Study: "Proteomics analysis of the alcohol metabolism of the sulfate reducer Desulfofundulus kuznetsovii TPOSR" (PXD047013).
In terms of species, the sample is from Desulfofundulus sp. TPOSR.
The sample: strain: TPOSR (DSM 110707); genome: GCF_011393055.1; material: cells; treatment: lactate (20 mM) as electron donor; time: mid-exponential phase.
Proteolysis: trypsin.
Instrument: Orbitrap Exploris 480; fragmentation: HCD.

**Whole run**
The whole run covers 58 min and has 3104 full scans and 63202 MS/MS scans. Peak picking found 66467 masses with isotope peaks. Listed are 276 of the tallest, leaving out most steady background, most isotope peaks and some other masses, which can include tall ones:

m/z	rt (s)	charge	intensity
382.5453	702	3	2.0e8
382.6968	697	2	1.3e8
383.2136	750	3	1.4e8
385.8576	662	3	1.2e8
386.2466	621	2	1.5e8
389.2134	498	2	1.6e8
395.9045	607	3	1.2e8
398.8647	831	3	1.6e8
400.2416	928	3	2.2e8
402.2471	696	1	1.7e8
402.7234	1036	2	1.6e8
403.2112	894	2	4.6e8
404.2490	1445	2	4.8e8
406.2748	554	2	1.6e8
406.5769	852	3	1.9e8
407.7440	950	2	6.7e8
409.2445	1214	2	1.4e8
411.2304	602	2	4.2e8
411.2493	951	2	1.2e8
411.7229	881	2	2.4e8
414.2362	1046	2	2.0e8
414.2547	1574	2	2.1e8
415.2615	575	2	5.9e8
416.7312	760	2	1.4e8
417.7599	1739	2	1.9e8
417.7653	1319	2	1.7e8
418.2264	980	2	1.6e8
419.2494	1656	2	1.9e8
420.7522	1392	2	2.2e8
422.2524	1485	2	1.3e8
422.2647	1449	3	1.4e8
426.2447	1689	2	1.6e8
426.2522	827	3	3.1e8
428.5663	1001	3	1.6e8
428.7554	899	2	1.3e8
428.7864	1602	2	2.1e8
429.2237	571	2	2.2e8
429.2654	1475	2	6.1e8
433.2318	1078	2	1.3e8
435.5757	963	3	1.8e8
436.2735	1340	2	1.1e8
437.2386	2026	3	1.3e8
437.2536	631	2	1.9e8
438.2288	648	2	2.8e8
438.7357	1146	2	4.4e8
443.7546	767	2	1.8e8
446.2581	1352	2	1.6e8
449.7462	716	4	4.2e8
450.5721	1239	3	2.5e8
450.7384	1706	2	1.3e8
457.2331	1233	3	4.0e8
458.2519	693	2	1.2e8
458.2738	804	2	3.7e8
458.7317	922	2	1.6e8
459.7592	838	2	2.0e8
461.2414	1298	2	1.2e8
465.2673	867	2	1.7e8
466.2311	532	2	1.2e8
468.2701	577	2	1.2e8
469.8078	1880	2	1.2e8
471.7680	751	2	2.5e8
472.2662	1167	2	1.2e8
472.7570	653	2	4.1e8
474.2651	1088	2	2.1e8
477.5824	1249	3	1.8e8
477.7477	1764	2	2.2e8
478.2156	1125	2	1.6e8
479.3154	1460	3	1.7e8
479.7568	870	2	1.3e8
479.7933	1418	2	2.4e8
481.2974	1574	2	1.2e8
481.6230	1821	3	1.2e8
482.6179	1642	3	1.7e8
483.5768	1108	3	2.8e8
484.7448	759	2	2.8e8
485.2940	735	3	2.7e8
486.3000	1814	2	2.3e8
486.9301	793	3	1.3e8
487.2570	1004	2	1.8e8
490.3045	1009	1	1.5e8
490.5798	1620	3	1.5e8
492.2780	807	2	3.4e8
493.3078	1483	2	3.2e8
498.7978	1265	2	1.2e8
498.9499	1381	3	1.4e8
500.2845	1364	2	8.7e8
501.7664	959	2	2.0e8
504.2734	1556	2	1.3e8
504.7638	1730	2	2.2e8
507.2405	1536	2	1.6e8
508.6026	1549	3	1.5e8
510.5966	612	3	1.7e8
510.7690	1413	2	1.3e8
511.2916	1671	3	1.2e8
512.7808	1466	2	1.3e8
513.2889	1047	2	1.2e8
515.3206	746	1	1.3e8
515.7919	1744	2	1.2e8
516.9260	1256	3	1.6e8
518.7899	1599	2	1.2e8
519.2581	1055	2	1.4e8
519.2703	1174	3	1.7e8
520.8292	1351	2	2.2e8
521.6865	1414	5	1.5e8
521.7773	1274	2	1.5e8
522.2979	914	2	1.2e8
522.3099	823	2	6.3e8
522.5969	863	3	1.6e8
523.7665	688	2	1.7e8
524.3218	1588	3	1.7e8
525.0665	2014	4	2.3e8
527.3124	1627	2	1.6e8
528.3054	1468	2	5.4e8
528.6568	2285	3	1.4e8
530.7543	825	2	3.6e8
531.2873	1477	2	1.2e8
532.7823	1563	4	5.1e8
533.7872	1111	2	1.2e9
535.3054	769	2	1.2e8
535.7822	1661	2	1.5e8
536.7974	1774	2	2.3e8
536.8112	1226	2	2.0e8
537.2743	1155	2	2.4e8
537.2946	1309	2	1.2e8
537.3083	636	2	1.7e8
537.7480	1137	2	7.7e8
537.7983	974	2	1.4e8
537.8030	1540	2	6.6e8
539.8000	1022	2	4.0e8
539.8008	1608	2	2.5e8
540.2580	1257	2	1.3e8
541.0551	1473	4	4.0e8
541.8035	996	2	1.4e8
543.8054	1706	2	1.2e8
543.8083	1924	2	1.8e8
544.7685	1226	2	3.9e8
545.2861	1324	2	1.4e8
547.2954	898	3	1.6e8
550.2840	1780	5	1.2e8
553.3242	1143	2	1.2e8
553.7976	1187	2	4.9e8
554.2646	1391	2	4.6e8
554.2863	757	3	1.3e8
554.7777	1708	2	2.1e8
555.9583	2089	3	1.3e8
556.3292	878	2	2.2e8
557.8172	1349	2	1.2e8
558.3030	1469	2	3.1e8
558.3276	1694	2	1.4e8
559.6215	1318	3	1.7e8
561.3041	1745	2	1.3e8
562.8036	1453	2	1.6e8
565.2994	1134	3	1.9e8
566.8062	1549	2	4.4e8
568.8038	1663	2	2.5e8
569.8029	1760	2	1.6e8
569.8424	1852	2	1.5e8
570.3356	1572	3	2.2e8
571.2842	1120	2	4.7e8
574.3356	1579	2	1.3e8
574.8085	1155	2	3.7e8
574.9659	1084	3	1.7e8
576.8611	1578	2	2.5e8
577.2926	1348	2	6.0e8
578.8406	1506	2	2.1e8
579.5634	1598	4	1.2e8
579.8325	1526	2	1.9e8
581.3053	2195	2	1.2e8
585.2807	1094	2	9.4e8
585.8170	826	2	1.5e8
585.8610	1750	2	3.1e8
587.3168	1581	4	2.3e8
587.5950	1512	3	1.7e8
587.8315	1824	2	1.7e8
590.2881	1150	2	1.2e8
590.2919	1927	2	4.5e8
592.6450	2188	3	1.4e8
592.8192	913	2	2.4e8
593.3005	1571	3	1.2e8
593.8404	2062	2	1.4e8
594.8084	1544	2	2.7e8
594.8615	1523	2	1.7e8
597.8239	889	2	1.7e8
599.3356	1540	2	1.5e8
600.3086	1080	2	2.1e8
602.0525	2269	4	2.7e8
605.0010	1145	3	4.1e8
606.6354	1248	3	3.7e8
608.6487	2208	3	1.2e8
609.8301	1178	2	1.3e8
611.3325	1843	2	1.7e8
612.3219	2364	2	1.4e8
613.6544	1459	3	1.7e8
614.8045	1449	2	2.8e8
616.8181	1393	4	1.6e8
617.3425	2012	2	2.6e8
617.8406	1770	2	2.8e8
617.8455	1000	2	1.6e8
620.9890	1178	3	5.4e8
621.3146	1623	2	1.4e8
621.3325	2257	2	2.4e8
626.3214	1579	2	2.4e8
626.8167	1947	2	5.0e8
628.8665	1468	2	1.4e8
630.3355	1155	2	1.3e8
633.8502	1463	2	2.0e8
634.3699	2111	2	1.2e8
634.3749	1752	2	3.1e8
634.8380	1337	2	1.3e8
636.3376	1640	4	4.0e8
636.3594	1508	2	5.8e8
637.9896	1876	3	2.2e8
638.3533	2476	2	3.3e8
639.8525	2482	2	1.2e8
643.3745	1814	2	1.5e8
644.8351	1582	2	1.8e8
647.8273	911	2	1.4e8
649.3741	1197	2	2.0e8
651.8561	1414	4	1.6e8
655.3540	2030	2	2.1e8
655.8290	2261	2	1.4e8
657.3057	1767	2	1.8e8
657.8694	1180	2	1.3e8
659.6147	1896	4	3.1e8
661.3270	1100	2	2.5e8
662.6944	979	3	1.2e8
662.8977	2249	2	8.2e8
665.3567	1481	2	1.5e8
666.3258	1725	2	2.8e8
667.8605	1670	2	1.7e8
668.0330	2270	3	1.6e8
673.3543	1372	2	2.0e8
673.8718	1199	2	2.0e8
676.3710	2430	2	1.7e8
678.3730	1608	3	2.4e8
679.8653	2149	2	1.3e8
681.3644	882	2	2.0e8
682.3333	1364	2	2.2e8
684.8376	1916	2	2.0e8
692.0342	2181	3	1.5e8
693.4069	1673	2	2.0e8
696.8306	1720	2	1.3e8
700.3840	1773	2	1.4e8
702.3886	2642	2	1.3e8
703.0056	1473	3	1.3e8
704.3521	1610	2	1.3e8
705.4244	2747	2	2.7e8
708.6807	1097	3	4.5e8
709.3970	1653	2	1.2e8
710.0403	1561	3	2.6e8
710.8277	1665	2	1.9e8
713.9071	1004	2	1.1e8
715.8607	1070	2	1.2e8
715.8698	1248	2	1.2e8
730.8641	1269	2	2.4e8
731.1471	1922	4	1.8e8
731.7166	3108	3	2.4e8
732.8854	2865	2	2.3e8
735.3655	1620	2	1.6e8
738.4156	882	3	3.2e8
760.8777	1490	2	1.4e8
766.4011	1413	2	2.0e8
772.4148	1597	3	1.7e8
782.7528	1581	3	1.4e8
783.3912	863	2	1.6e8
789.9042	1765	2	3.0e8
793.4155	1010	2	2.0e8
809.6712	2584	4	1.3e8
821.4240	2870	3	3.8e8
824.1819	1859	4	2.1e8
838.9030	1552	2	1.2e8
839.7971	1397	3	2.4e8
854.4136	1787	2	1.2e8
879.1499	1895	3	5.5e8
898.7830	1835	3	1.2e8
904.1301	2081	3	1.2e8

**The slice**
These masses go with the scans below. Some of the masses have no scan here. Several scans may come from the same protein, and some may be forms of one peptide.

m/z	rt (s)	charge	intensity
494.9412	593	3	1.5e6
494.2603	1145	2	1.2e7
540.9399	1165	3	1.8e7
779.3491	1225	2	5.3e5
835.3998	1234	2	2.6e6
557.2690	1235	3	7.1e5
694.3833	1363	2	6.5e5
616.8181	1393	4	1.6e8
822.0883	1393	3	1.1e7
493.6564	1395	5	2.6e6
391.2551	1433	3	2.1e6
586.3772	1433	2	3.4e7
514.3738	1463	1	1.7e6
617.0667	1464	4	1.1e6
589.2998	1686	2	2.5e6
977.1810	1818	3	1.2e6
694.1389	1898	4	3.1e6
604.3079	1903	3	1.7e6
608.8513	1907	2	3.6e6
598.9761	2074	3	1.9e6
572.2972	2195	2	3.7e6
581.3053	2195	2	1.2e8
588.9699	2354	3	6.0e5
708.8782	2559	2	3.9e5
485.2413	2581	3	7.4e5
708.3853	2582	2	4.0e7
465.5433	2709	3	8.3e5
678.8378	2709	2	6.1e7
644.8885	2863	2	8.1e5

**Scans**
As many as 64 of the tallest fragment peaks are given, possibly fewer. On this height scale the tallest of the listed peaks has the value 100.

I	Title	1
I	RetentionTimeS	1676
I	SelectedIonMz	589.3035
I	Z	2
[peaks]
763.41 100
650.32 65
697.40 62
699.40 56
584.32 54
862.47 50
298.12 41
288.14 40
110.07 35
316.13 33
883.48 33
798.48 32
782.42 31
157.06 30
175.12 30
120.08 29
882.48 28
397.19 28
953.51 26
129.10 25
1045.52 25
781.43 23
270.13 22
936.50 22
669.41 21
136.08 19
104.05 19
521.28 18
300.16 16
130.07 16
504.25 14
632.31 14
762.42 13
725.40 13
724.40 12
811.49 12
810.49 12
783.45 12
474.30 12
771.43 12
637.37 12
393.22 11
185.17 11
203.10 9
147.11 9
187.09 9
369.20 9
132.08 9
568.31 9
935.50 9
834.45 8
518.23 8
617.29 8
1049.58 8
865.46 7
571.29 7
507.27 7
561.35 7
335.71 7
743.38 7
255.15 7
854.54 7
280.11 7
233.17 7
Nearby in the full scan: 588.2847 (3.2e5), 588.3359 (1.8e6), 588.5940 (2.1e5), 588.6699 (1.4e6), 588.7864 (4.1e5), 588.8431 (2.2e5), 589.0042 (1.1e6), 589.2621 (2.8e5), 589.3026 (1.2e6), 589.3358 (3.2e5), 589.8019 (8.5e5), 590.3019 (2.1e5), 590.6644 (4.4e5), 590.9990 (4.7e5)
Ions assigned: y1 +K (147.11), y3 +M[Oxidation]V (393.22), y4 +Q (521.28), y5 +E (650.32), y6 +L (763.41), y7 +V (862.47), b2 +EW (316.13), y1-H2O (129.10), y4-NH3 (504.25), y5-H2O (632.31), y6-CH4SO (699.40), y7-CH4SO (798.48), b2-H2O (298.12), b3-H2O (397.19), a2 (288.14), internal LEQM[Oxidation] (518.23), M immonium (104.05)
ID: EWVLEQM[Oxidation]VK 0.99
Source protein: Homocitrate synthase NifV (SAMN02745219_02409, A0A1M6IT90, Desulfofundulus thermosubterraneus)

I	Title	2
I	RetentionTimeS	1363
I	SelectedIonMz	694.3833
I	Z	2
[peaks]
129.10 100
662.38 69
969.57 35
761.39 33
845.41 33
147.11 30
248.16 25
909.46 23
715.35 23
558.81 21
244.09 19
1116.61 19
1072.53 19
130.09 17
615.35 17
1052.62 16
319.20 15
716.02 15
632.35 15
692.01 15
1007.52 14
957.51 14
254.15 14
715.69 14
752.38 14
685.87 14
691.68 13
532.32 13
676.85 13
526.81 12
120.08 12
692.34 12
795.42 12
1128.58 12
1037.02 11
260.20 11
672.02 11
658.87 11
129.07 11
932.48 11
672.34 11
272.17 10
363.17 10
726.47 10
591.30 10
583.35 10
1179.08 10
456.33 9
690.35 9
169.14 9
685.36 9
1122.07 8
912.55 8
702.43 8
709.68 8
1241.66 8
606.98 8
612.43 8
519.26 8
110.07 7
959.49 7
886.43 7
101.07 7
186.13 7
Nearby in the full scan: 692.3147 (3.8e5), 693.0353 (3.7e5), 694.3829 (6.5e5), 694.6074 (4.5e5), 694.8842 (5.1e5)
Ions assigned: y1 +K (147.11), y2 +I (260.20), y4 +PV (456.33), y5 +R (612.43), y6 +N (726.47), y7 +W (912.55), y8 +G (969.57), y9 +M[Oxidation] (1116.61), y9^2 (558.81), y10^2 +I (615.35), y11^2 +S (658.87), b3 +ASI (272.17), b10 (1128.58), b11 +I (1241.66), y1-H2O (129.10), y1-NH3 (130.09), y9-CH4SO (1052.62), y9-CH4SO^2 (526.81), y10-CH4SO^2 (583.35), b3-H2O (254.15), prec-CH4SO^2 (662.38), prec-NH3^2 (685.87)
ID: ASIM[Oxidation]GWNRPVIK 0.99
Source protein: Homocitrate synthase NifV (SAMN02745219_02409, A0A1M6IT90, Desulfofundulus thermosubterraneus)
Looks chimeric with: AGDFKIEPVKADDRNDATEAVNVATK, charge 4, m/z 694.36; its peaks: b2 (129.07), b3 (244.09), y2 (248.16), y3 (319.20), b5 (519.26), y5 (532.32), b6 (632.35), y7 (702.43), b7 (761.39), b9 (957.51)

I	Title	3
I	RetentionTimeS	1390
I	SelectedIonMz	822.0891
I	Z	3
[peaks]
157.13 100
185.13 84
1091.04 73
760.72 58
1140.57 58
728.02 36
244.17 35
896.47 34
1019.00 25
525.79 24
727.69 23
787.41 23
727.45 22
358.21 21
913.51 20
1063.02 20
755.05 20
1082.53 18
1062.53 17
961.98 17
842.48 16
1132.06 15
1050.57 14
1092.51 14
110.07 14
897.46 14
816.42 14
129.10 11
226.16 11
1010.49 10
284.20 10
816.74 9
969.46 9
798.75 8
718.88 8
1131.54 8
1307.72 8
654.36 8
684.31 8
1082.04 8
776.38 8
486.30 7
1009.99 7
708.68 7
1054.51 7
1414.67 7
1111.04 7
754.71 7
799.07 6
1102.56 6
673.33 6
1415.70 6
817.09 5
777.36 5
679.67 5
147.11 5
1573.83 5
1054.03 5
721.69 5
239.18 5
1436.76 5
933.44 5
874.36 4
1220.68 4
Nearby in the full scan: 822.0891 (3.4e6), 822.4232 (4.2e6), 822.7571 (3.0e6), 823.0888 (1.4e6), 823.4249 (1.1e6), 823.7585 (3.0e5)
Ions assigned: y1 +K (147.11), y2 +P (244.17), y3 +N (358.21), y4 +K (486.30), y7 +GAL (727.45), y8 +D (842.48), y9 +A (913.51), y10 +H (1050.57), y10^2 (525.79), y12 +GI (1220.68), y13 +S (1307.72), y13^2 (654.36), y14 +E (1436.76), y14^2 (718.88), y15 +H (1573.83), y15^2 (787.41), y17^2 +FA (896.47), y18^2 +M (961.98), y19^2 +N (1019.00), y20^2 +S (1062.53), y21^2 +G (1091.04), y21^3 (727.69), y22^2 +V (1140.57), y22^3 (760.72), b2 +AI (185.13), b3 +V (284.20), b7 (673.33), b14 (1414.67), b15^2 +H (776.38), b19^2 (933.44), b21^2 +LK (1054.03), b22^2 +N (1111.04), y1-H2O (129.10), y2-H2O (226.16), y19-H2O^2 (1009.99), y21-H2O^2 (1082.04), y21-NH3^2 (1082.53), y22-NH3^2 (1132.06), b10-H2O (1010.49), b22-NH3^2 (1102.56), a2 (157.13), prec-NH3^3 (816.42), H immonium (110.07), y21^3 iso1 (728.02)
ID: AIVGSNMFAHESGIHADGALKNPK 0.99
Source protein: Homocitrate synthase NifV (SAMN02745219_02409, A0A1M6IT90, Desulfofundulus thermosubterraneus)

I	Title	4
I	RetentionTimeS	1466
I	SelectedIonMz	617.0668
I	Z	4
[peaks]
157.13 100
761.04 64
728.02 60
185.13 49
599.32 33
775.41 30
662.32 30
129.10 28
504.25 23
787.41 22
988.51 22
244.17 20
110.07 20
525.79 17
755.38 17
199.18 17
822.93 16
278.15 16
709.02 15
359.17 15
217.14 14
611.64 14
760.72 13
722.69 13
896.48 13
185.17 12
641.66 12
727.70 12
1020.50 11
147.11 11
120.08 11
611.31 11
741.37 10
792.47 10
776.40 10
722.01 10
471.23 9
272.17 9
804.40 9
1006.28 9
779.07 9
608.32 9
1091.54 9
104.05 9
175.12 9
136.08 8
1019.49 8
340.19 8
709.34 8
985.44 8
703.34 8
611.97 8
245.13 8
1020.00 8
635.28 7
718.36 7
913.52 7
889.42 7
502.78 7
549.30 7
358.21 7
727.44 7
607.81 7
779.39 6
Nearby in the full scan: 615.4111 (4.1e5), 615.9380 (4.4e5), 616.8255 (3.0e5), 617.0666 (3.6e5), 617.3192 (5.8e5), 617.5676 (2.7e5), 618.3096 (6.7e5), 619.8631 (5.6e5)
Relative to scan 3, this peptide measures about 0.99 Da heavier. Recurring here: that scan's y1, y2, y3, y7, y9, y10^2, y15^2 and y17^2. Moved by the same mass, divided by the ion's charge: scan 3's y19^2 to 1019.49, y21^2 to 1091.54, y21^3 to 728.02, y22^3 to 761.04.
Ions assigned: y1 +K (147.11), y2 +P (244.17), y3 +N (358.21), y7 (727.44), y9 +AD (913.52), y10^2 +H (525.79), y15^2 (787.41), y16^2 +A (822.93), y17^2 +F (896.48), y18^3 +M (641.66), y19^2 +N[Deamidated] (1019.49), y20^3 +S (709.02), y21^2 +G (1091.54), y21^3 (728.02), y22^3 +V (761.04), b2 +AI (185.13), b21^3 (703.34), b22^3 +N (741.37), y1-H2O (129.10), b18-H2O^2 (889.42), a2 (157.13), M immonium (104.05), H immonium (110.07), F immonium (120.08)
ID: AIVGSN[Deamidated]MFAHESGIHADGALKNPK 0.65; else AIVGSNMFAHESGIHADGALKNPK as its M+1 isotope 0.30
The 1 Da shift has two readings: isotope or deamidation.
Source protein: Homocitrate synthase NifV (SAMN02745219_02409, A0A1M6IT90, Desulfofundulus thermosubterraneus)

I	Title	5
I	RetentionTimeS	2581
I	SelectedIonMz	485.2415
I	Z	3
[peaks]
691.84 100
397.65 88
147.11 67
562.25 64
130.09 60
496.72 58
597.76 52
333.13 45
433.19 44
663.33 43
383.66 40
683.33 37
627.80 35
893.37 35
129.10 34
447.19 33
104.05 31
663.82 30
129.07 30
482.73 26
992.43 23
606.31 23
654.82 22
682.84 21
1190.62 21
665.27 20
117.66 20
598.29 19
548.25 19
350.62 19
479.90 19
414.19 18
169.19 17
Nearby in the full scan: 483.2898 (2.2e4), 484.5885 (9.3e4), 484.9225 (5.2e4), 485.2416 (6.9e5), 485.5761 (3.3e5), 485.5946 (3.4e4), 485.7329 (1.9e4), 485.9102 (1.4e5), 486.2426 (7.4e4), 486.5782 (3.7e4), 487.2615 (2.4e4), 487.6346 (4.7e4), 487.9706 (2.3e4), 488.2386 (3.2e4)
Ions assigned: y1 +K (147.11), y11^2 (606.31), y12^2 +N (663.33), y13^2 +G (691.84), b2 +AG (129.07), b7 (665.27), b9 +EV (893.37), b10 +V (992.43), y1-H2O (129.10), y1-NH3 (130.09), y12-NH3^2 (654.82), y13-H2O^2 (682.84), y13-NH3^2 (683.33), M immonium (104.05)
ID: AGNAALEEVVMALK plus a calcium ion in place of two protons (+37.947 Da), site not determined 0.90
Source protein: Homocitrate synthase NifV (SAMN02745219_02409, A0A1M6IT90, Desulfofundulus thermosubterraneus)

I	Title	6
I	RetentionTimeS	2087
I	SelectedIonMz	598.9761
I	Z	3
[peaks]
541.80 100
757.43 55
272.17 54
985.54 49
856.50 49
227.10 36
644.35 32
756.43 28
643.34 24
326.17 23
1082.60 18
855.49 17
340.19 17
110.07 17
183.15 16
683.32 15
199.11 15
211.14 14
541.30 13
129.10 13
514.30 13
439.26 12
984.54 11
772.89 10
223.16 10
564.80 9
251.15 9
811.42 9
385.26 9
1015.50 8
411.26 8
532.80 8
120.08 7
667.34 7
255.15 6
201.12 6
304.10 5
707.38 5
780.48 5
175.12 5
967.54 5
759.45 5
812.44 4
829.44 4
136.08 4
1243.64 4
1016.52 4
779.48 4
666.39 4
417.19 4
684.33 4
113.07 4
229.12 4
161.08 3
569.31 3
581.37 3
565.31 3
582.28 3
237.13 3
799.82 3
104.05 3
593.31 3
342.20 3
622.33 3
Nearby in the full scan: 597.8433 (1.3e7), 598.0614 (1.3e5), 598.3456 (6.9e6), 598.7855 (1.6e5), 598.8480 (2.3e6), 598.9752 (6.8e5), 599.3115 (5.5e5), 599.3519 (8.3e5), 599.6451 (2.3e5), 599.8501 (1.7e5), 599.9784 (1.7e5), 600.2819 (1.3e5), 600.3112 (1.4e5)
Ions assigned: y1 +R (175.12), y4 +EMF (582.28), y5 +T (683.32), y6 +K (811.42), y8 +GF (1015.50), y9^2 +L (564.80), y10 +D (1243.64), y10^2 (622.33), y12^2 +GI (707.38), y13^2 +M (772.89), y14^2 +L (829.44), b2 +HL (251.15), a2 (223.16), prec-NH3^3 (593.31), M immonium (104.05), H immonium (110.07), F immonium (120.08)
ID: HLMGIDLGFKTEMFR 0.90
Source protein: Homocitrate synthase NifV (SAMN02745219_02409, A0A1M6IT90, Desulfofundulus thermosubterraneus)
Looks chimeric with: LPEVLEELPR, charge 2, m/z 597.84; its peaks: b2 (211.14), y2 (272.17), b3 (340.19), y3 (385.26), b4 (439.26), y4 (514.30), y5 (643.34), y6 (756.43), y7 (855.49), y8 (984.54)

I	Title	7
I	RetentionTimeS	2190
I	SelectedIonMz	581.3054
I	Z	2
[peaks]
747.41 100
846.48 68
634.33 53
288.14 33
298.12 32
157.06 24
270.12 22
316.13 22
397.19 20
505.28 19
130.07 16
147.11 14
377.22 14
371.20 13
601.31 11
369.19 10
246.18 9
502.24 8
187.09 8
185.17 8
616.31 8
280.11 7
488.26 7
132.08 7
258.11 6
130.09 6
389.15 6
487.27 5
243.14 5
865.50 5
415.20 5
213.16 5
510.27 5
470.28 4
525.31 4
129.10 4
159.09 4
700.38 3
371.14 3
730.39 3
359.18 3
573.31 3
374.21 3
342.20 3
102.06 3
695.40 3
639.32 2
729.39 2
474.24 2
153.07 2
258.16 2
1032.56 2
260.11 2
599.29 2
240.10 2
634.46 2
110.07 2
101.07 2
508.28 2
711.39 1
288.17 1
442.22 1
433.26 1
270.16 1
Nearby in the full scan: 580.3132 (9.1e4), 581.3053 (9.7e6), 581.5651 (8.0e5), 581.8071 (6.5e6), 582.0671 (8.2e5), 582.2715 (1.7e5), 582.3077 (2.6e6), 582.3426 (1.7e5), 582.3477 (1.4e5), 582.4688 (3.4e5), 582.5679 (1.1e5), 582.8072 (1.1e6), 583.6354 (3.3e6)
Compared with scan 1, the neutral mass is about 16.00 Da lighter. Shared peaks include scan 1's b2 and y1. Shifted by that mass: scan 1's y3 to 377.22, y4 to 505.28, y5 to 634.33, y6 to 747.41, y7 to 846.48.
Ions assigned: y1 +K (147.11), y2 +V (246.18), y3 +M (377.22), y4 +Q (505.28), y5 +E (634.33), y6 +L (747.41), y6^2 (374.21), y7 +V (846.48), y8 +W (1032.56), b2 +EW (316.13), b3 +V (415.20), y1-H2O (129.10), y1-NH3 (130.09), y4-H2O (487.27), y4-NH3 (488.26), y5-H2O (616.31), y6-H2O (729.39), y6-NH3 (730.39), y8-NH3^2 (508.28), b2-H2O (298.12), b3-H2O (397.19), b4-H2O (510.27), b5-H2O (639.32), a1 (102.06), a2 (288.14), internal VL-CO (185.17), internal VL (213.16), internal EQ-H2O (240.10), internal LE (243.14), internal EQ (258.11), internal QM (260.11), internal VLE (342.20), internal QMV (359.18), internal EQM-H2O (371.14), internal LEQ (371.20), internal EQM (389.15), internal LEQM (502.24), Q immonium (101.07), W immonium (159.09)
ID: EWVLEQMVK 0.99
Source protein: Homocitrate synthase NifV (SAMN02745219_02409, A0A1M6IT90, Desulfofundulus thermosubterraneus)

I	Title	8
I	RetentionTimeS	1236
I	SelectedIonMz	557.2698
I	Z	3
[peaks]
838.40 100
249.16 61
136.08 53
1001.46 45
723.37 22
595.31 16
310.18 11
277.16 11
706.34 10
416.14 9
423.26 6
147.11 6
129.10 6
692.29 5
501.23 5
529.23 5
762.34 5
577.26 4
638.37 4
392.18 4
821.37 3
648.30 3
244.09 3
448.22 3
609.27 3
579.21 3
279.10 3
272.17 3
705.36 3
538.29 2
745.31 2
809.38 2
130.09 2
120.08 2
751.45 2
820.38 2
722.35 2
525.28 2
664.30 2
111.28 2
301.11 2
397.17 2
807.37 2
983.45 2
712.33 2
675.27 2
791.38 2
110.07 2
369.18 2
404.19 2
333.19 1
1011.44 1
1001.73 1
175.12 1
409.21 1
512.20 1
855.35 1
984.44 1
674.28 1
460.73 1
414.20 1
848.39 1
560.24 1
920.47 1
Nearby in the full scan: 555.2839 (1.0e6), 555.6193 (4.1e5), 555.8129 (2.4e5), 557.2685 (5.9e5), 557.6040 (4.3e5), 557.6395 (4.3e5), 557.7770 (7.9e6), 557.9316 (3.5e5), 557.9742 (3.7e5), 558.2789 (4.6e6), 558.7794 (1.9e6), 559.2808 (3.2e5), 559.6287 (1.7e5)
Ions assigned: y1 +R (175.12), y3 +AS (333.19), y4 +D (448.22), y5 +E (577.26), y6 +A (648.30), y7 +N (762.34), b5 (609.27), b6 +I (722.35), b7 +S (809.38), y5-NH3 (560.24), y7-NH3 (745.31), b7-H2O (791.38), Y immonium (136.08)
ID: KEGMYISVNAEDASR 0.99
Source protein: Homocitrate synthase NifV (SAMN02745219_02409, A0A1M6IT90, Desulfofundulus thermosubterraneus)

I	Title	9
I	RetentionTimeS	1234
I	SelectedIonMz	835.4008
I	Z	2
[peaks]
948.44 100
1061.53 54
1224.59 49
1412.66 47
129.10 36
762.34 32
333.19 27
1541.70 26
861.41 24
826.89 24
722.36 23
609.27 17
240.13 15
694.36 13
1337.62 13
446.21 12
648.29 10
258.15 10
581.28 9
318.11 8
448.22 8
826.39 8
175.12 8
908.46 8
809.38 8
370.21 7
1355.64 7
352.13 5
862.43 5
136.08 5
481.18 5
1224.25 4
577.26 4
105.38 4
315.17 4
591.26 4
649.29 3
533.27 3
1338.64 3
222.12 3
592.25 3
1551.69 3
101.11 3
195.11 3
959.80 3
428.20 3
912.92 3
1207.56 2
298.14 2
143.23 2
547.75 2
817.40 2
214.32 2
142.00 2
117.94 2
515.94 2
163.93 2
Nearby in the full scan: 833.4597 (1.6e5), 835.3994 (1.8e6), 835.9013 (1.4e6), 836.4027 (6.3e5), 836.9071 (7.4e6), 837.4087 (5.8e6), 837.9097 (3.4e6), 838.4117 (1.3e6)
The same neutral mass as scan 8, at another charge and at about the same time. The peaks in common include that scan's b6, b7, y1, y3, y4, y5, y6 and y7.
Ions assigned: y1 +R (175.12), y3 +AS (333.19), y4 +D (448.22), y5 +E (577.26), y6 +A (648.29), y7 +N (762.34), y8 +V (861.41), y9 +S (948.44), y10 +I (1061.53), y11 +Y (1224.59), y12 +M (1355.64), y13 +G (1412.66), y14 +E (1541.70), b2 +KE (258.15), b3 +G (315.17), b4 +M (446.21), b5 +Y (609.27), b6 +I (722.36), b7 +S (809.38), b8 +V (908.46), b12 (1337.62), y11-NH3 (1207.56), b2-H2O (240.13), b3-NH3 (298.14), b4-H2O (428.20), b5-H2O (591.26), b5-NH3 (592.25), a1 (101.11), a5 (581.28), a6 (694.36), prec-H2O^2 (826.39), prec-NH3^2 (826.89), internal EGM (318.11), internal GMY (352.13), internal EGMY (481.18), Y immonium (136.08)
ID: KEGMYISVNAEDASR 0.99
Source protein: Homocitrate synthase NifV (SAMN02745219_02409, A0A1M6IT90, Desulfofundulus thermosubterraneus)

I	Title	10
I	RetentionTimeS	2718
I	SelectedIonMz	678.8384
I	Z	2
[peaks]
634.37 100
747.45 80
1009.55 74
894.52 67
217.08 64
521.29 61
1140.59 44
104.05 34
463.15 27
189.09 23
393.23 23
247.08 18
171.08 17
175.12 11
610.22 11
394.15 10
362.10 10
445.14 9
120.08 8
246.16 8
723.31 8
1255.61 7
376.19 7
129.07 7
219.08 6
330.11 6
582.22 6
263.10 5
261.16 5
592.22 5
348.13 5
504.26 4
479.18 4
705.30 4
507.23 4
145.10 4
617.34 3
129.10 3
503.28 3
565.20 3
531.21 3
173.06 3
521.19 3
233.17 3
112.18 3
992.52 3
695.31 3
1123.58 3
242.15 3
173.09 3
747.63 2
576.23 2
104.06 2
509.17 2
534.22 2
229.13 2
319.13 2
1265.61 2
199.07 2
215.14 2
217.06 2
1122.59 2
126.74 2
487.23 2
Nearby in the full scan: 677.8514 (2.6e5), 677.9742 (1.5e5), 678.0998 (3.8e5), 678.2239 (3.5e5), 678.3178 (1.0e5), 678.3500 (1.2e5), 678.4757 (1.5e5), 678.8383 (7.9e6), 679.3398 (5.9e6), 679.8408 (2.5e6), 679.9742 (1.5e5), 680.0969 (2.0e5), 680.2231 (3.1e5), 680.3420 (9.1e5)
Ions assigned: y1 +R (175.12), y2 +A (246.16), y3 +F (393.23), y4 +Q (521.29), y5 +I (634.37), y6 +L (747.45), y7 +F (894.52), y8 +D (1009.55), y9 +M (1140.59), y10 +D (1255.61), b2 +TD (217.08), b3 +M (348.13), b4 +D (463.15), b5 +F (610.22), b6 +L (723.31), y2-NH3 (229.13), y4-H2O (503.28), y4-NH3 (504.26), y5-NH3 (617.34), y8-NH3 (992.52), y9-H2O (1122.59), b2-H2O (199.07), b3-H2O (330.11), b4-H2O (445.14), a2 (189.09), a5 (582.22), a6 (695.31), internal DM-CO (219.08), internal FL-CO (233.17), internal IQ (242.15), internal DM (247.08), internal FL (261.16), internal DF (263.10), internal DMD (362.10), internal MDF (394.15), internal MDFL (507.23), internal DMDF (509.17), M immonium (104.05), F immonium (120.08), y9-H2O iso1 (1123.58)
ID: TDMDFLIQFAR 0.99
Source protein: Homocitrate synthase NifV (SAMN02745219_02409, A0A1M6IT90, Desulfofundulus thermosubterraneus)

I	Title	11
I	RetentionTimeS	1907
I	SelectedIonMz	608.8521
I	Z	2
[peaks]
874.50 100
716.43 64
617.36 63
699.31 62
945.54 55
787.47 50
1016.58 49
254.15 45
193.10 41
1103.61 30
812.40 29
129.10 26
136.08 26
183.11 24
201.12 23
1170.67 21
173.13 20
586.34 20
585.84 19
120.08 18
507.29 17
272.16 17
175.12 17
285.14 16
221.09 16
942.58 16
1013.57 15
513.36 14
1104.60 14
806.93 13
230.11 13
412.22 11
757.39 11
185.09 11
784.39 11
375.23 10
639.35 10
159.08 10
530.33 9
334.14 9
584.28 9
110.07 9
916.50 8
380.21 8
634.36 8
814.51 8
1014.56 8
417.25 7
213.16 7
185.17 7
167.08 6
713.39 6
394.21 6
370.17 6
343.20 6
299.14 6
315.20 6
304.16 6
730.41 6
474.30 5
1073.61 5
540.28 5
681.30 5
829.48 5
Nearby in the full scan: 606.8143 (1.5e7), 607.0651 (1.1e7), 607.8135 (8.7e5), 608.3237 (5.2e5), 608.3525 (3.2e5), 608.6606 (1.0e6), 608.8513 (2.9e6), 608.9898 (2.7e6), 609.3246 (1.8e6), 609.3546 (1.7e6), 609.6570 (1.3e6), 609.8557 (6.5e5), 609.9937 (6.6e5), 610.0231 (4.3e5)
Ions assigned: y1 +R (175.12), y2 +E (304.16), y3 +I (417.25), y4 +L (530.33), y5 +S (617.36), y6 +V (716.43), y7 +A (787.47), y8 +S (874.50), y9 +A (945.54), y10 +A (1016.58), y11 +S (1103.61), b2 +LS (201.12), b3 +A (272.16), b4 +A (343.20), b2-H2O (183.11), b3-H2O (254.15), b5-H2O (412.22), a2 (173.13), a4 (315.20), internal SA (159.08), internal SAA (230.11)
ID: LSAASAVSLIER 0.99
Source protein: Adenylyltransferase and sulfurtransferase (SAMN02745219_01161, A0A1M6EAI1, Desulfofundulus thermosubterraneus)

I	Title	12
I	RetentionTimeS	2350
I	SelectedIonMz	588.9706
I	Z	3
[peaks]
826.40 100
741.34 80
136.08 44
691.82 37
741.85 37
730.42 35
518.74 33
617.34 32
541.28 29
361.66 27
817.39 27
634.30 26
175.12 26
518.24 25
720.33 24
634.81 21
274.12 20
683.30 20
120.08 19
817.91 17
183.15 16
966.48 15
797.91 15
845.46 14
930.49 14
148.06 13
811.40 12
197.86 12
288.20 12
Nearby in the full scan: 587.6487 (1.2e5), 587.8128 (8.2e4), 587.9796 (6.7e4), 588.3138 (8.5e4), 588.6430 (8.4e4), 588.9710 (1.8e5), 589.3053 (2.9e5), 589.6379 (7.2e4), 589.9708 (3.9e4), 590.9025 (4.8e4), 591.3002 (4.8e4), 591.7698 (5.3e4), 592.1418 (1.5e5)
Ions assigned: y1 +R (175.12), y5 (617.34), y6 +L (730.42), y7 +D (845.46), y11^2 (634.30), y12^2 +D (691.82), y13^2 +V (741.34), y15^2 +GL (826.40), y12-NH3^2 (683.30), y15-H2O^2 (817.39), y15-NH3^2 (817.91)
ID: LGLVDADVVDLSNLQR and a potassium ion in place of a proton (+37.956 Da), position not fixed by the fragments 0.90
Source protein: Adenylyltransferase and sulfurtransferase (SAMN02745219_01161, A0A1M6EAI1, Desulfofundulus thermosubterraneus)

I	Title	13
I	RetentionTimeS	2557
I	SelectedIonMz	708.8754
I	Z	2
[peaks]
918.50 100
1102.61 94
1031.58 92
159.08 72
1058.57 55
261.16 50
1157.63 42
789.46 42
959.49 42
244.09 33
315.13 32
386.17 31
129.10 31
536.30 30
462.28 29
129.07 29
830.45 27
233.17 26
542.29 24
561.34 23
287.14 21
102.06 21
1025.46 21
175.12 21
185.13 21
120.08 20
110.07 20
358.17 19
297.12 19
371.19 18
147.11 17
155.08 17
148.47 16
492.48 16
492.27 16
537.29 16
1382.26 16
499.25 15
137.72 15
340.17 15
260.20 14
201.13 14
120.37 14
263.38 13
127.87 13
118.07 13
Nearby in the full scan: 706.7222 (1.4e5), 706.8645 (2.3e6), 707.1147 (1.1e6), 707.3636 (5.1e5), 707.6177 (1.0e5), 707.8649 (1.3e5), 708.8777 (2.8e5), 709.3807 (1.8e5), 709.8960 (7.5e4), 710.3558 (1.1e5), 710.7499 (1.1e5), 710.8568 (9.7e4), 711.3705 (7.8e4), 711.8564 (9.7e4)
Ions assigned: y1 +K (147.11), y2 +L (260.20), y4 +MA (462.28), y5 +V (561.34), y7 +EV (789.46), y8 +E (918.50), y9 +L (1031.58), y10 +A (1102.61), b2 +AG (129.07), b3 +N[Deamidated] (244.09), b4 +A (315.13), b5 +A (386.17), b6 +L (499.25), y1-H2O (129.10), b4-H2O (297.12), a4 (287.14), internal AL (185.13), E immonium (102.06)
ID: AGN[Deamidated]AALEEVVMALK 0.98
Source protein: Homocitrate synthase NifV (SAMN02745219_02409, A0A1M6IT90, Desulfofundulus thermosubterraneus)

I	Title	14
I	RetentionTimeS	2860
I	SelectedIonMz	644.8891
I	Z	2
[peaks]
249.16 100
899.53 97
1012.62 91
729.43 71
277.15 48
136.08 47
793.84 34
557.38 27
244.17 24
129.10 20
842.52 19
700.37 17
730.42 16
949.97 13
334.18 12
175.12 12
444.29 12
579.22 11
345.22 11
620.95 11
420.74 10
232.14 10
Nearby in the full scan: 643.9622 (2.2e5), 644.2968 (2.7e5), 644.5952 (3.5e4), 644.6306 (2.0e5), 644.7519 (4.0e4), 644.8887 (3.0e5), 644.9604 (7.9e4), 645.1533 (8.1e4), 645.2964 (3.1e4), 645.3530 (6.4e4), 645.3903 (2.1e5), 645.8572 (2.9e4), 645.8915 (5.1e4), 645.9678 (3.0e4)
Ions assigned: y1 +R (175.12), y2 +G (232.14), y4 +LV (444.29), y5 +L (557.38), y7 +GD (729.43), y8 +L (842.52), y9 +G (899.53), y10 +L (1012.62), b2 +YL (277.15), a2 (249.16), Y immonium (136.08)
ID: YLLGLGDLLVGR 0.99
Source protein: Adenylyltransferase and sulfurtransferase (SAMN02745219_01161, A0A1M6EAI1, Desulfofundulus thermosubterraneus)

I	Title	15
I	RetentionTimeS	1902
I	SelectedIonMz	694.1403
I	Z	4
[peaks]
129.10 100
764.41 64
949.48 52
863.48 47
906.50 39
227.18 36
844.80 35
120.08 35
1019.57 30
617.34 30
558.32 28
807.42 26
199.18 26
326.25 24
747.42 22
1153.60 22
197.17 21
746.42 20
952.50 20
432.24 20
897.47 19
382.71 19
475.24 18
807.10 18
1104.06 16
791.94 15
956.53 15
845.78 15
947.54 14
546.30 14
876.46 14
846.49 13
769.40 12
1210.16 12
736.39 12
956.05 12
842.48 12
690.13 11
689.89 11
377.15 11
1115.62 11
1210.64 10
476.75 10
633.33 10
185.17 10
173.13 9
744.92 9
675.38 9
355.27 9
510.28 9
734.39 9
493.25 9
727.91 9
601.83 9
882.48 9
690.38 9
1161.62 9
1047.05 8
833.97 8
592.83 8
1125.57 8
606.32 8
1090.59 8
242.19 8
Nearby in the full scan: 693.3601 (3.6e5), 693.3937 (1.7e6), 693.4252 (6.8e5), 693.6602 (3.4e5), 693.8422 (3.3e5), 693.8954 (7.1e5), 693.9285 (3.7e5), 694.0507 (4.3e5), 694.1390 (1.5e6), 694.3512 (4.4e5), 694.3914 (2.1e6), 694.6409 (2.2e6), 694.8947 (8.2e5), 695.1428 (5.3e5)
Ions assigned: y4 (546.30), y5 +A (617.34), y6 +F (764.41), y6^2 (382.71), y7 +V (863.48), y7^2 (432.24), y9 +GV (1019.57), y9^2 (510.28), y10 +A (1090.59), y20^2 (1104.06), y21^2 +V (1153.60), y21^3 (769.40), y22^3 +I (807.10), y23^3 +I (844.80), y24^3 +I (882.48), b2 +KI (242.19), b3 +I (355.27), b13^2 (727.91), b14^2 +Q (791.94), b15^2 +T (842.48), b17^2 +AG (906.50), b18^2 +V (956.05), y1-H2O (129.10), b15-NH3^2 (833.97), internal II-CO (199.18), internal II (227.18), internal IIV (326.25), F immonium (120.08)
ID: KIIIVDTTLRDGEQTAGVVFANREK 0.99
Source protein: a variant or close relative of Homocitrate synthase NifV (SAMN02745219_02409, A0A1M6IT90, Desulfofundulus thermosubterraneus)

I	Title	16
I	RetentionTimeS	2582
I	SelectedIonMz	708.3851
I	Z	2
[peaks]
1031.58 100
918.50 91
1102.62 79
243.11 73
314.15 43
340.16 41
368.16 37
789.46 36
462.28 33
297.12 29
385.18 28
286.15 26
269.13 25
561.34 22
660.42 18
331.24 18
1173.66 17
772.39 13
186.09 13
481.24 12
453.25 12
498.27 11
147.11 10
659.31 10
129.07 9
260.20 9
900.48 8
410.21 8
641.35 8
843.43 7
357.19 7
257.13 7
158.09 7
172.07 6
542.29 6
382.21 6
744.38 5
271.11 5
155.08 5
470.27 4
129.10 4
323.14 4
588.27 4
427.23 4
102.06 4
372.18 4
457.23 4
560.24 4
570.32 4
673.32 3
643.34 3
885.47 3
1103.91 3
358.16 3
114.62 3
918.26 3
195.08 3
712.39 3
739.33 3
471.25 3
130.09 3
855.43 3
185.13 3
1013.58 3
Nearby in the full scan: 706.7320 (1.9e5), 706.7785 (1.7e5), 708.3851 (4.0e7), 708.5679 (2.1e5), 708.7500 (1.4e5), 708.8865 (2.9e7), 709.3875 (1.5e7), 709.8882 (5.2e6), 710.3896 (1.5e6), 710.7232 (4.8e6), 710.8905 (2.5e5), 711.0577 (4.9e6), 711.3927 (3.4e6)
Against scan 13, this peptide measures about 0.98 Da lighter. The peaks in common include scan 13's y1, y2, y4, y5, y7, y8, y9 and y10. Shifted by that mass: that scan's b3 to 243.11, b4 to 314.15, b5 to 385.18, b6 to 498.27.
Ions assigned: y1 +K (147.11), y2 +L (260.20), y3 +A (331.24), y4 +M (462.28), y5 +V (561.34), y6 +V (660.42), y7 +E (789.46), y8 +E (918.50), y9 +L (1031.58), y10 +A (1102.62), y11 +A (1173.66), b2 +AG (129.07), b3 +N (243.11), b4 +A (314.15), b5 +A (385.18), b6 +L (498.27), b9 +EEV (855.43), y1-H2O (129.10), y1-NH3 (130.09), y8-H2O (900.48), y9-H2O (1013.58), b4-NH3 (297.12), b5-NH3 (368.16), b6-NH3 (481.24), b8-NH3 (739.33), a4 (286.15), a5 (357.19), a6 (470.27), internal NA-CO (158.09), internal GN (172.07), internal AL (185.13), internal NA (186.09), internal NAA (257.13), internal EEV (358.16), internal LEE (372.18), internal EEVV (457.23)
ID: AGNAALEEVVMALK 0.99
Source protein: Homocitrate synthase NifV (SAMN02745219_02409, A0A1M6IT90, Desulfofundulus thermosubterraneus)

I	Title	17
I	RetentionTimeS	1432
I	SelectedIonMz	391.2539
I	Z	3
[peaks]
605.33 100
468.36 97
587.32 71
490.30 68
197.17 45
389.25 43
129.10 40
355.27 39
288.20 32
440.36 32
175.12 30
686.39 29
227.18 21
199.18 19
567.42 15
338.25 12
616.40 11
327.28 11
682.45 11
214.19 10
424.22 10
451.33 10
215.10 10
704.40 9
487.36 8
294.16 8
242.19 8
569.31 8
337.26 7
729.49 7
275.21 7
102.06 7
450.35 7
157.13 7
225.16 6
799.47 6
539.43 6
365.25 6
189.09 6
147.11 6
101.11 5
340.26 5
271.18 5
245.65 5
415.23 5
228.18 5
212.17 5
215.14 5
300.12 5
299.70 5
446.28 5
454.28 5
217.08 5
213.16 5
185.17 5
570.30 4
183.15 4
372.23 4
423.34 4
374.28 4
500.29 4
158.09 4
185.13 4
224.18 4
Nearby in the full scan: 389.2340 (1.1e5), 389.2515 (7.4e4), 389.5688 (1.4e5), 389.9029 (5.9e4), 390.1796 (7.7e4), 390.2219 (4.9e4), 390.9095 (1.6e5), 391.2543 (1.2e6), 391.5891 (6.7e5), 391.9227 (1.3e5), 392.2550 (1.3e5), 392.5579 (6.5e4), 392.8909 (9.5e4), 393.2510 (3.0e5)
Ions assigned: y1 +R (175.12), y2 +L (288.20), y3 +T (389.25), y4 +T (490.30), y4^2 (245.65), y5 +D (605.33), y6 +V (704.40), b2 +KI (242.19), b3 +I (355.27), b4 +I (468.36), b5 +V (567.42), b6 +D (682.45), y1-NH3 (158.09), y2-NH3 (271.18), y3-NH3 (372.23), y5-H2O (587.32), y5-H2O^2 (294.16), y6-H2O (686.39), y7-H2O (799.47), b2-H2O (224.18), b2-NH3 (225.16), b3-H2O (337.26), b3-NH3 (338.25), b4-H2O (450.35), b4-NH3 (451.33), b5-H2O^2 (275.21), a1 (101.11), a2 (214.19), a3 (327.28), a4 (440.36), a5 (539.43), internal IV-CO (185.17), internal DT-CO (189.09), internal II-CO (199.18), internal IV (213.16), internal VD (215.10), internal TL (215.14), internal DT (217.08), internal II (227.18), internal III (340.26)
ID: KIIIVDTTLR 0.99
Source protein: a variant or close relative of Homocitrate synthase NifV (SAMN02745219_02409, A0A1M6IT90, Desulfofundulus thermosubterraneus)
Looks chimeric with: QEAILEIVKK, charge 3, m/z 390.91; its peaks: y1 (147.11), y3 (374.28), y4 (487.36), y5 (616.40), y6 (729.49)

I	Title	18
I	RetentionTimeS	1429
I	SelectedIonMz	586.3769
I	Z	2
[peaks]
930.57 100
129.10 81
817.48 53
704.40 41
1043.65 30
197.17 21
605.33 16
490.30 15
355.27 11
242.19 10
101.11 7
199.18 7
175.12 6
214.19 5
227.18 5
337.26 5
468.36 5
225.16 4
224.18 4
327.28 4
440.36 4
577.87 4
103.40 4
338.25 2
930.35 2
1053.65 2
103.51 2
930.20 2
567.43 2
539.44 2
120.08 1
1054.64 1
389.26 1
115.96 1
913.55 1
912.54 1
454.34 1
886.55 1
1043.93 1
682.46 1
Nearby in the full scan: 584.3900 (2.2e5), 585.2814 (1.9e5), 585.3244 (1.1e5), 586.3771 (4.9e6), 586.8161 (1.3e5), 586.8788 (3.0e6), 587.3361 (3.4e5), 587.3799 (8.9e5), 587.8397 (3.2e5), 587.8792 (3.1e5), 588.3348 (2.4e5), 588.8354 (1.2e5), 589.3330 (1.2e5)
Same neutral mass as scan 17, at another charge and at about the same time. Shared peaks include scan 17's b3, b4, b5, y1, y3, y4, y5 and y6.
Ions assigned: y1 +R (175.12), y3 +TL (389.26), y4 +T (490.30), y5 +D (605.33), y6 +V (704.40), y7 +I (817.48), y8 +I (930.57), y9 +I (1043.65), b2 +KI (242.19), b3 +I (355.27), b4 +I (468.36), b5 +V (567.43), b2-H2O (224.18), b2-NH3 (225.16), b3-H2O (337.26), a1 (101.11), a2 (214.19), a3 (327.28), a4 (440.36), prec-NH3^2 (577.87), internal II-CO (199.18), internal II (227.18)
ID: KIIIVDTTLR 0.99
Source protein: a variant or close relative of Homocitrate synthase NifV (SAMN02745219_02409, A0A1M6IT90, Desulfofundulus thermosubterraneus)

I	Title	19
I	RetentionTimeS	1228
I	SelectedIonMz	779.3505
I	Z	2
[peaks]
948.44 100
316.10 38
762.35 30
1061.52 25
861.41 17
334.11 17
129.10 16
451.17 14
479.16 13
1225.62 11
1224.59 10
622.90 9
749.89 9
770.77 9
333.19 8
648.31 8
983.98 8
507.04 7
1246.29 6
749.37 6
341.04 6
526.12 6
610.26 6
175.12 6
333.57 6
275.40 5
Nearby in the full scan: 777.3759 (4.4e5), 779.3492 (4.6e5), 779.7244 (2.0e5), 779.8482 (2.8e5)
Compared with scan 9, this peptide measures about 112.10 Da lighter. The peaks in common include scan 9's y1, y3, y6, y7, y8, y9, y10 and y11. Shifted by that mass: scan 9's b4 to 334.11 (b3 here), b6 to 610.26 (b5 here).
Ions assigned: y1 +R (175.12), y3 +AS (333.19), y6 +AED (648.31), y7 +N (762.35), y8 +V (861.41), y9 +S (948.44), y10 +I (1061.52), y11 +Y (1224.59), b3 +EGM[Oxidation] (334.11), b5 +YI (610.26), b3-H2O (316.10), b4-H2O (479.16)
ID: EGM[Oxidation]YISVNAEDASR 0.99
Source protein: Homocitrate synthase NifV (SAMN02745219_02409, A0A1M6IT90, Desulfofundulus thermosubterraneus)

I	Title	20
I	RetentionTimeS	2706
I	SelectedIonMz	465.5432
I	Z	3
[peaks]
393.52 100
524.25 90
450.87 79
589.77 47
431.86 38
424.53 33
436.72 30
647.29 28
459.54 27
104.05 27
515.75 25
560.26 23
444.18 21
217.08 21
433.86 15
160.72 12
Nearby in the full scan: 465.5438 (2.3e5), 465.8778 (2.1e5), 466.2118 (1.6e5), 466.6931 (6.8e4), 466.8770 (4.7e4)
Ions assigned: no assignments
ID: unassigned

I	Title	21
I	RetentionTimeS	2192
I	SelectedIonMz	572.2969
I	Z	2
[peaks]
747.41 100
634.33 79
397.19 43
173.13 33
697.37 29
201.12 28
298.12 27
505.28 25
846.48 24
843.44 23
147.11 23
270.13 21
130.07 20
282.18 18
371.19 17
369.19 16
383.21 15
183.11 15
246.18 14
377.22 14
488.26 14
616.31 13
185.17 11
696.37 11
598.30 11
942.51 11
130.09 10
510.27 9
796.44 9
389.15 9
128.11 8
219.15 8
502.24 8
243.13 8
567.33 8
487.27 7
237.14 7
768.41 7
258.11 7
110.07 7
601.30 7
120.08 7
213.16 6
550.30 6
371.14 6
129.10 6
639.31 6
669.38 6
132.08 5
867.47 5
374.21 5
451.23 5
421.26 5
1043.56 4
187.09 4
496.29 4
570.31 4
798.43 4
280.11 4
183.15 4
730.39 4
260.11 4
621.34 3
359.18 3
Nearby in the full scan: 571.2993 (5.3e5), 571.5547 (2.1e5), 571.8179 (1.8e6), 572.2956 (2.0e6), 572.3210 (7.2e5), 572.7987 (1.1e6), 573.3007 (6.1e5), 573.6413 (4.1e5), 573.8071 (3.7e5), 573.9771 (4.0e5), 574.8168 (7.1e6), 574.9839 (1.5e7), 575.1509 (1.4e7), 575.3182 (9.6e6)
Compared with scan 7, this peptide measures about 18.02 Da lighter. Shared peaks include scan 7's y1, y2, y3, y4, y5, y6, y6^2 and y7. Moved by the same mass: that scan's b2 to 298.12, b3 to 397.19.
Ions assigned: y1 +K (147.11), y2 +V (246.18), y3 +M (377.22), y4 +Q (505.28), y5 +E (634.33), y6 +L (747.41), y6^2 (374.21), y7 +V (846.48), b2 +[Glu->pyro-Glu]-EW (298.12), b3 +V (397.19), b4 +L (510.27), b5 +E (639.31), y1-H2O (129.10), y1-NH3 (130.09), y4-NH3 (488.26), y5-H2O (616.31), y6-NH3 (730.39), b2-H2O (280.11), a2 (270.13), a3 (369.19), internal VL-CO (185.17), internal VL (213.16), internal LE (243.13), internal EQ (258.11), internal QM (260.11), internal QMV (359.18), internal EQM-H2O (371.14), internal LEQ (371.19), internal EQM (389.15), internal LEQM (502.24)
ID: [Glu->pyro-Glu]-EWVLEQMVK 0.75
Source protein: Homocitrate synthase NifV (SAMN02745219_02409, A0A1M6IT90, Desulfofundulus thermosubterraneus), if the peptide is right

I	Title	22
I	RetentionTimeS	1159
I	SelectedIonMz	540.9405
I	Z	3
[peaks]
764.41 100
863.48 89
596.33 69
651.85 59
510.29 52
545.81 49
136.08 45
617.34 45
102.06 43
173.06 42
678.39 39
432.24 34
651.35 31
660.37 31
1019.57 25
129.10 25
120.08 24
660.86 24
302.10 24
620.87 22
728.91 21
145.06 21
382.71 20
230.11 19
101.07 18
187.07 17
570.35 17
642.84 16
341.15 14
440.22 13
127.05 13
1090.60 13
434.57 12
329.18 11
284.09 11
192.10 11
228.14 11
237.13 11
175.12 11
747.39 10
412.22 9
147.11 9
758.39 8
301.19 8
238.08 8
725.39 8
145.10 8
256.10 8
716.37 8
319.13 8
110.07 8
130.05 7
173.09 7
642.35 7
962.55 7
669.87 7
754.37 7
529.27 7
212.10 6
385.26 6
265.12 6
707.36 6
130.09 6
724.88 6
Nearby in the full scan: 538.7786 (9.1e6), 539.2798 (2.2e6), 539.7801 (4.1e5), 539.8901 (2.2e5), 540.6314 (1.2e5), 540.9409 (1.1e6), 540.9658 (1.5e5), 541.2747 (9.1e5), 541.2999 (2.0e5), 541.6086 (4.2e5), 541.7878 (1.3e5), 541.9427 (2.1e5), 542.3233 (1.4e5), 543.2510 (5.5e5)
Relative to scan 15, the neutral mass is about 1152.73 Da lighter. Shared peaks include that scan's y5, y6, y6^2, y7, y7^2, y9, y9^2 and y10.
Ions assigned: y1 +K (147.11), y5 (617.34), y6 +F (764.41), y6^2 (382.71), y7 +V (863.48), y7^2 (432.24), y8 +V (962.55), y9 +G (1019.57), y9^2 (510.29), y10 +A (1090.60), y10^2 (545.81), y11^2 +T (596.33), y12^2 +Q (660.37), y13^2 +E (724.88), b2 +DG (173.06), b3 +E (302.10), y1-H2O (129.10), y1-NH3 (130.09), y6-NH3 (747.39), y12-H2O^2 (651.35), y12-NH3^2 (651.85), y13-NH3^2 (716.37), b3-H2O (284.09), a2 (145.06), internal TA-CO (145.10), internal TA (173.09), internal GE (187.07), internal QT-H2O (212.10), internal AGV (228.14), internal QT (230.11), internal TAGV (329.18), Q immonium (101.07), E immonium (102.06), F immonium (120.08), y13^2 iso1 (725.39)
ID: DGEQTAGVVFANREK 0.99
Source protein: Homocitrate synthase NifV (SAMN02745219_02409, A0A1M6IT90, Desulfofundulus thermosubterraneus)

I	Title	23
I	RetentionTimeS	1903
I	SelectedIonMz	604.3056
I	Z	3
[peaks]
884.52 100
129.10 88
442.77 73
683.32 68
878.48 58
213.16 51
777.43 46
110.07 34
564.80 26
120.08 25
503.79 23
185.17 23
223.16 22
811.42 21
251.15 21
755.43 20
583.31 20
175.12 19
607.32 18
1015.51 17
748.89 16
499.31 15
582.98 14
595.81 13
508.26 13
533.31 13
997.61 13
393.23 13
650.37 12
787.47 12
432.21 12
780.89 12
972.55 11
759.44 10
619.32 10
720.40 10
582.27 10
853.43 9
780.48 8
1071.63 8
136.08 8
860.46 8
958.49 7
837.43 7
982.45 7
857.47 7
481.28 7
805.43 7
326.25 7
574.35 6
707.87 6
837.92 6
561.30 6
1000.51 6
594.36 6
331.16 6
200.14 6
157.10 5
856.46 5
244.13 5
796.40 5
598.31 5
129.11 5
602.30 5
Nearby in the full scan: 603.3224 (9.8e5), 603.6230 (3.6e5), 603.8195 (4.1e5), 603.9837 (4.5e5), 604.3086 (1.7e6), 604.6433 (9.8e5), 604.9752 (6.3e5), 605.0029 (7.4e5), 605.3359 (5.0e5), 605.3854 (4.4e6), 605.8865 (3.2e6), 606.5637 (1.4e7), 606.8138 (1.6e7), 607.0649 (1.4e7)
Against scan 6, the neutral mass is about 15.99 Da heavier. Shared peaks include that scan's b2, y1, y4, y6 and y8. Moved by the same mass, divided by the ion's charge: that scan's y13^2 to 780.89, y14^2 to 837.43.
Ions assigned: y1 +R (175.12), y4 +EMF (582.27), y6 +KT (811.42), y7 +F (958.49), y8 +G (1015.51), y8^2 (508.26), y13^2 (780.89), y14^2 +L (837.43), b2 +HL (251.15), b6 (683.32), b7 +L (796.40), b8 +G (853.43), b9 +F (1000.51), b10^2 +K (564.80), y13-CH4SO^2 (748.89), y14-CH4SO^2 (805.43), b6-CH4SO (619.32), a2 (223.16), prec-CH4SO^3 (582.98), prec-H2O^3 (598.31), H immonium (110.07), F immonium (120.08), R immonium (129.11), prec-CH4SO^3 iso1 (583.31)
ID: HLM[Oxidation]GIDLGFKTEMFR 0.99
Source protein: Homocitrate synthase NifV (SAMN02745219_02409, A0A1M6IT90, Desulfofundulus thermosubterraneus)

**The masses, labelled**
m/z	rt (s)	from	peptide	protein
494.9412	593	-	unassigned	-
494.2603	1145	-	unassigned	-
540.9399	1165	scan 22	DGEQTAGVVFANREK	Homocitrate synthase NifV (A0A1M6IT90)
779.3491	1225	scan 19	EGM[Oxidation]YISVNAEDASR	Homocitrate synthase NifV (A0A1M6IT90)
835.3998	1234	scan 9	KEGMYISVNAEDASR	Homocitrate synthase NifV (A0A1M6IT90)
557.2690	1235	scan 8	KEGMYISVNAEDASR	Homocitrate synthase NifV (A0A1M6IT90)
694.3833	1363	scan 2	ASIM[Oxidation]GWNRPVIK	Homocitrate synthase NifV (A0A1M6IT90)
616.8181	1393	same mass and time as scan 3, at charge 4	AIVGSNMFAHESGIHADGALKNPK	Homocitrate synthase NifV (A0A1M6IT90)
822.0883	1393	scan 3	AIVGSNMFAHESGIHADGALKNPK	Homocitrate synthase NifV (A0A1M6IT90)
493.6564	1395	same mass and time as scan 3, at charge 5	AIVGSNMFAHESGIHADGALKNPK	Homocitrate synthase NifV (A0A1M6IT90)
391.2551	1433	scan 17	KIIIVDTTLR	a variant or close relative of Homocitrate synthase NifV (A0A1M6IT90)
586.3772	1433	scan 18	KIIIVDTTLR	a variant or close relative of Homocitrate synthase NifV (A0A1M6IT90)
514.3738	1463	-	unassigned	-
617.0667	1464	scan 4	AIVGSN[Deamidated]MFAHESGIHADGALKNPK (uncertain)	Homocitrate synthase NifV (A0A1M6IT90)
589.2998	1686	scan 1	EWVLEQM[Oxidation]VK	Homocitrate synthase NifV (A0A1M6IT90)
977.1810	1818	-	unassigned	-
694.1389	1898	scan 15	KIIIVDTTLRDGEQTAGVVFANREK	a variant or close relative of Homocitrate synthase NifV (A0A1M6IT90)
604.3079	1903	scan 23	HLM[Oxidation]GIDLGFKTEMFR	Homocitrate synthase NifV (A0A1M6IT90)
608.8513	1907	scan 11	LSAASAVSLIER	Adenylyltransferase and sulfurtransferase (A0A1M6EAI1)
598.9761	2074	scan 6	HLMGIDLGFKTEMFR	Homocitrate synthase NifV (A0A1M6IT90)
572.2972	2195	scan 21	[Glu->pyro-Glu]-EWVLEQMVK (uncertain)	Homocitrate synthase NifV (A0A1M6IT90), if the peptide is right
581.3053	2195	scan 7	EWVLEQMVK	Homocitrate synthase NifV (A0A1M6IT90)
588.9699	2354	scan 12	LGLVDADVVDLSNLQR with a potassium ion in place of a proton (+37.956 Da) (unlocalised)	Adenylyltransferase and sulfurtransferase (A0A1M6EAI1)
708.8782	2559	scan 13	AGN[Deamidated]AALEEVVMALK	Homocitrate synthase NifV (A0A1M6IT90)
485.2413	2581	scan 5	AGNAALEEVVMALK, carrying a calcium ion in place of two protons (+37.947 Da) at an undetermined site	Homocitrate synthase NifV (A0A1M6IT90)
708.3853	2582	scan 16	AGNAALEEVVMALK	Homocitrate synthase NifV (A0A1M6IT90)
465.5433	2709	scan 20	unassigned	-
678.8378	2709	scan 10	TDMDFLIQFAR	Homocitrate synthase NifV (A0A1M6IT90)
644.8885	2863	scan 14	YLLGLGDLLVGR	Adenylyltransferase and sulfurtransferase (A0A1M6EAI1)

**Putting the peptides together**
- Scans 1, 2, 3, 4, 5, 6, 7, 8, 9, 10, 13, 15, 16, 17, 18, 19, 22 and 23: 11 peptides of Homocitrate synthase NifV (SAMN02745219_02409, A0A1M6IT90, Desulfofundulus thermosubterraneus) or of its close relatives. Scan 21 may belong here too.
- Scans 11, 12 and 14: 3 peptides of Adenylyltransferase and sulfurtransferase (SAMN02745219_01161, A0A1M6EAI1, Desulfofundulus thermosubterraneus). These scans cover residues 58-73, 110-121 and 211-222 of its 248 residues.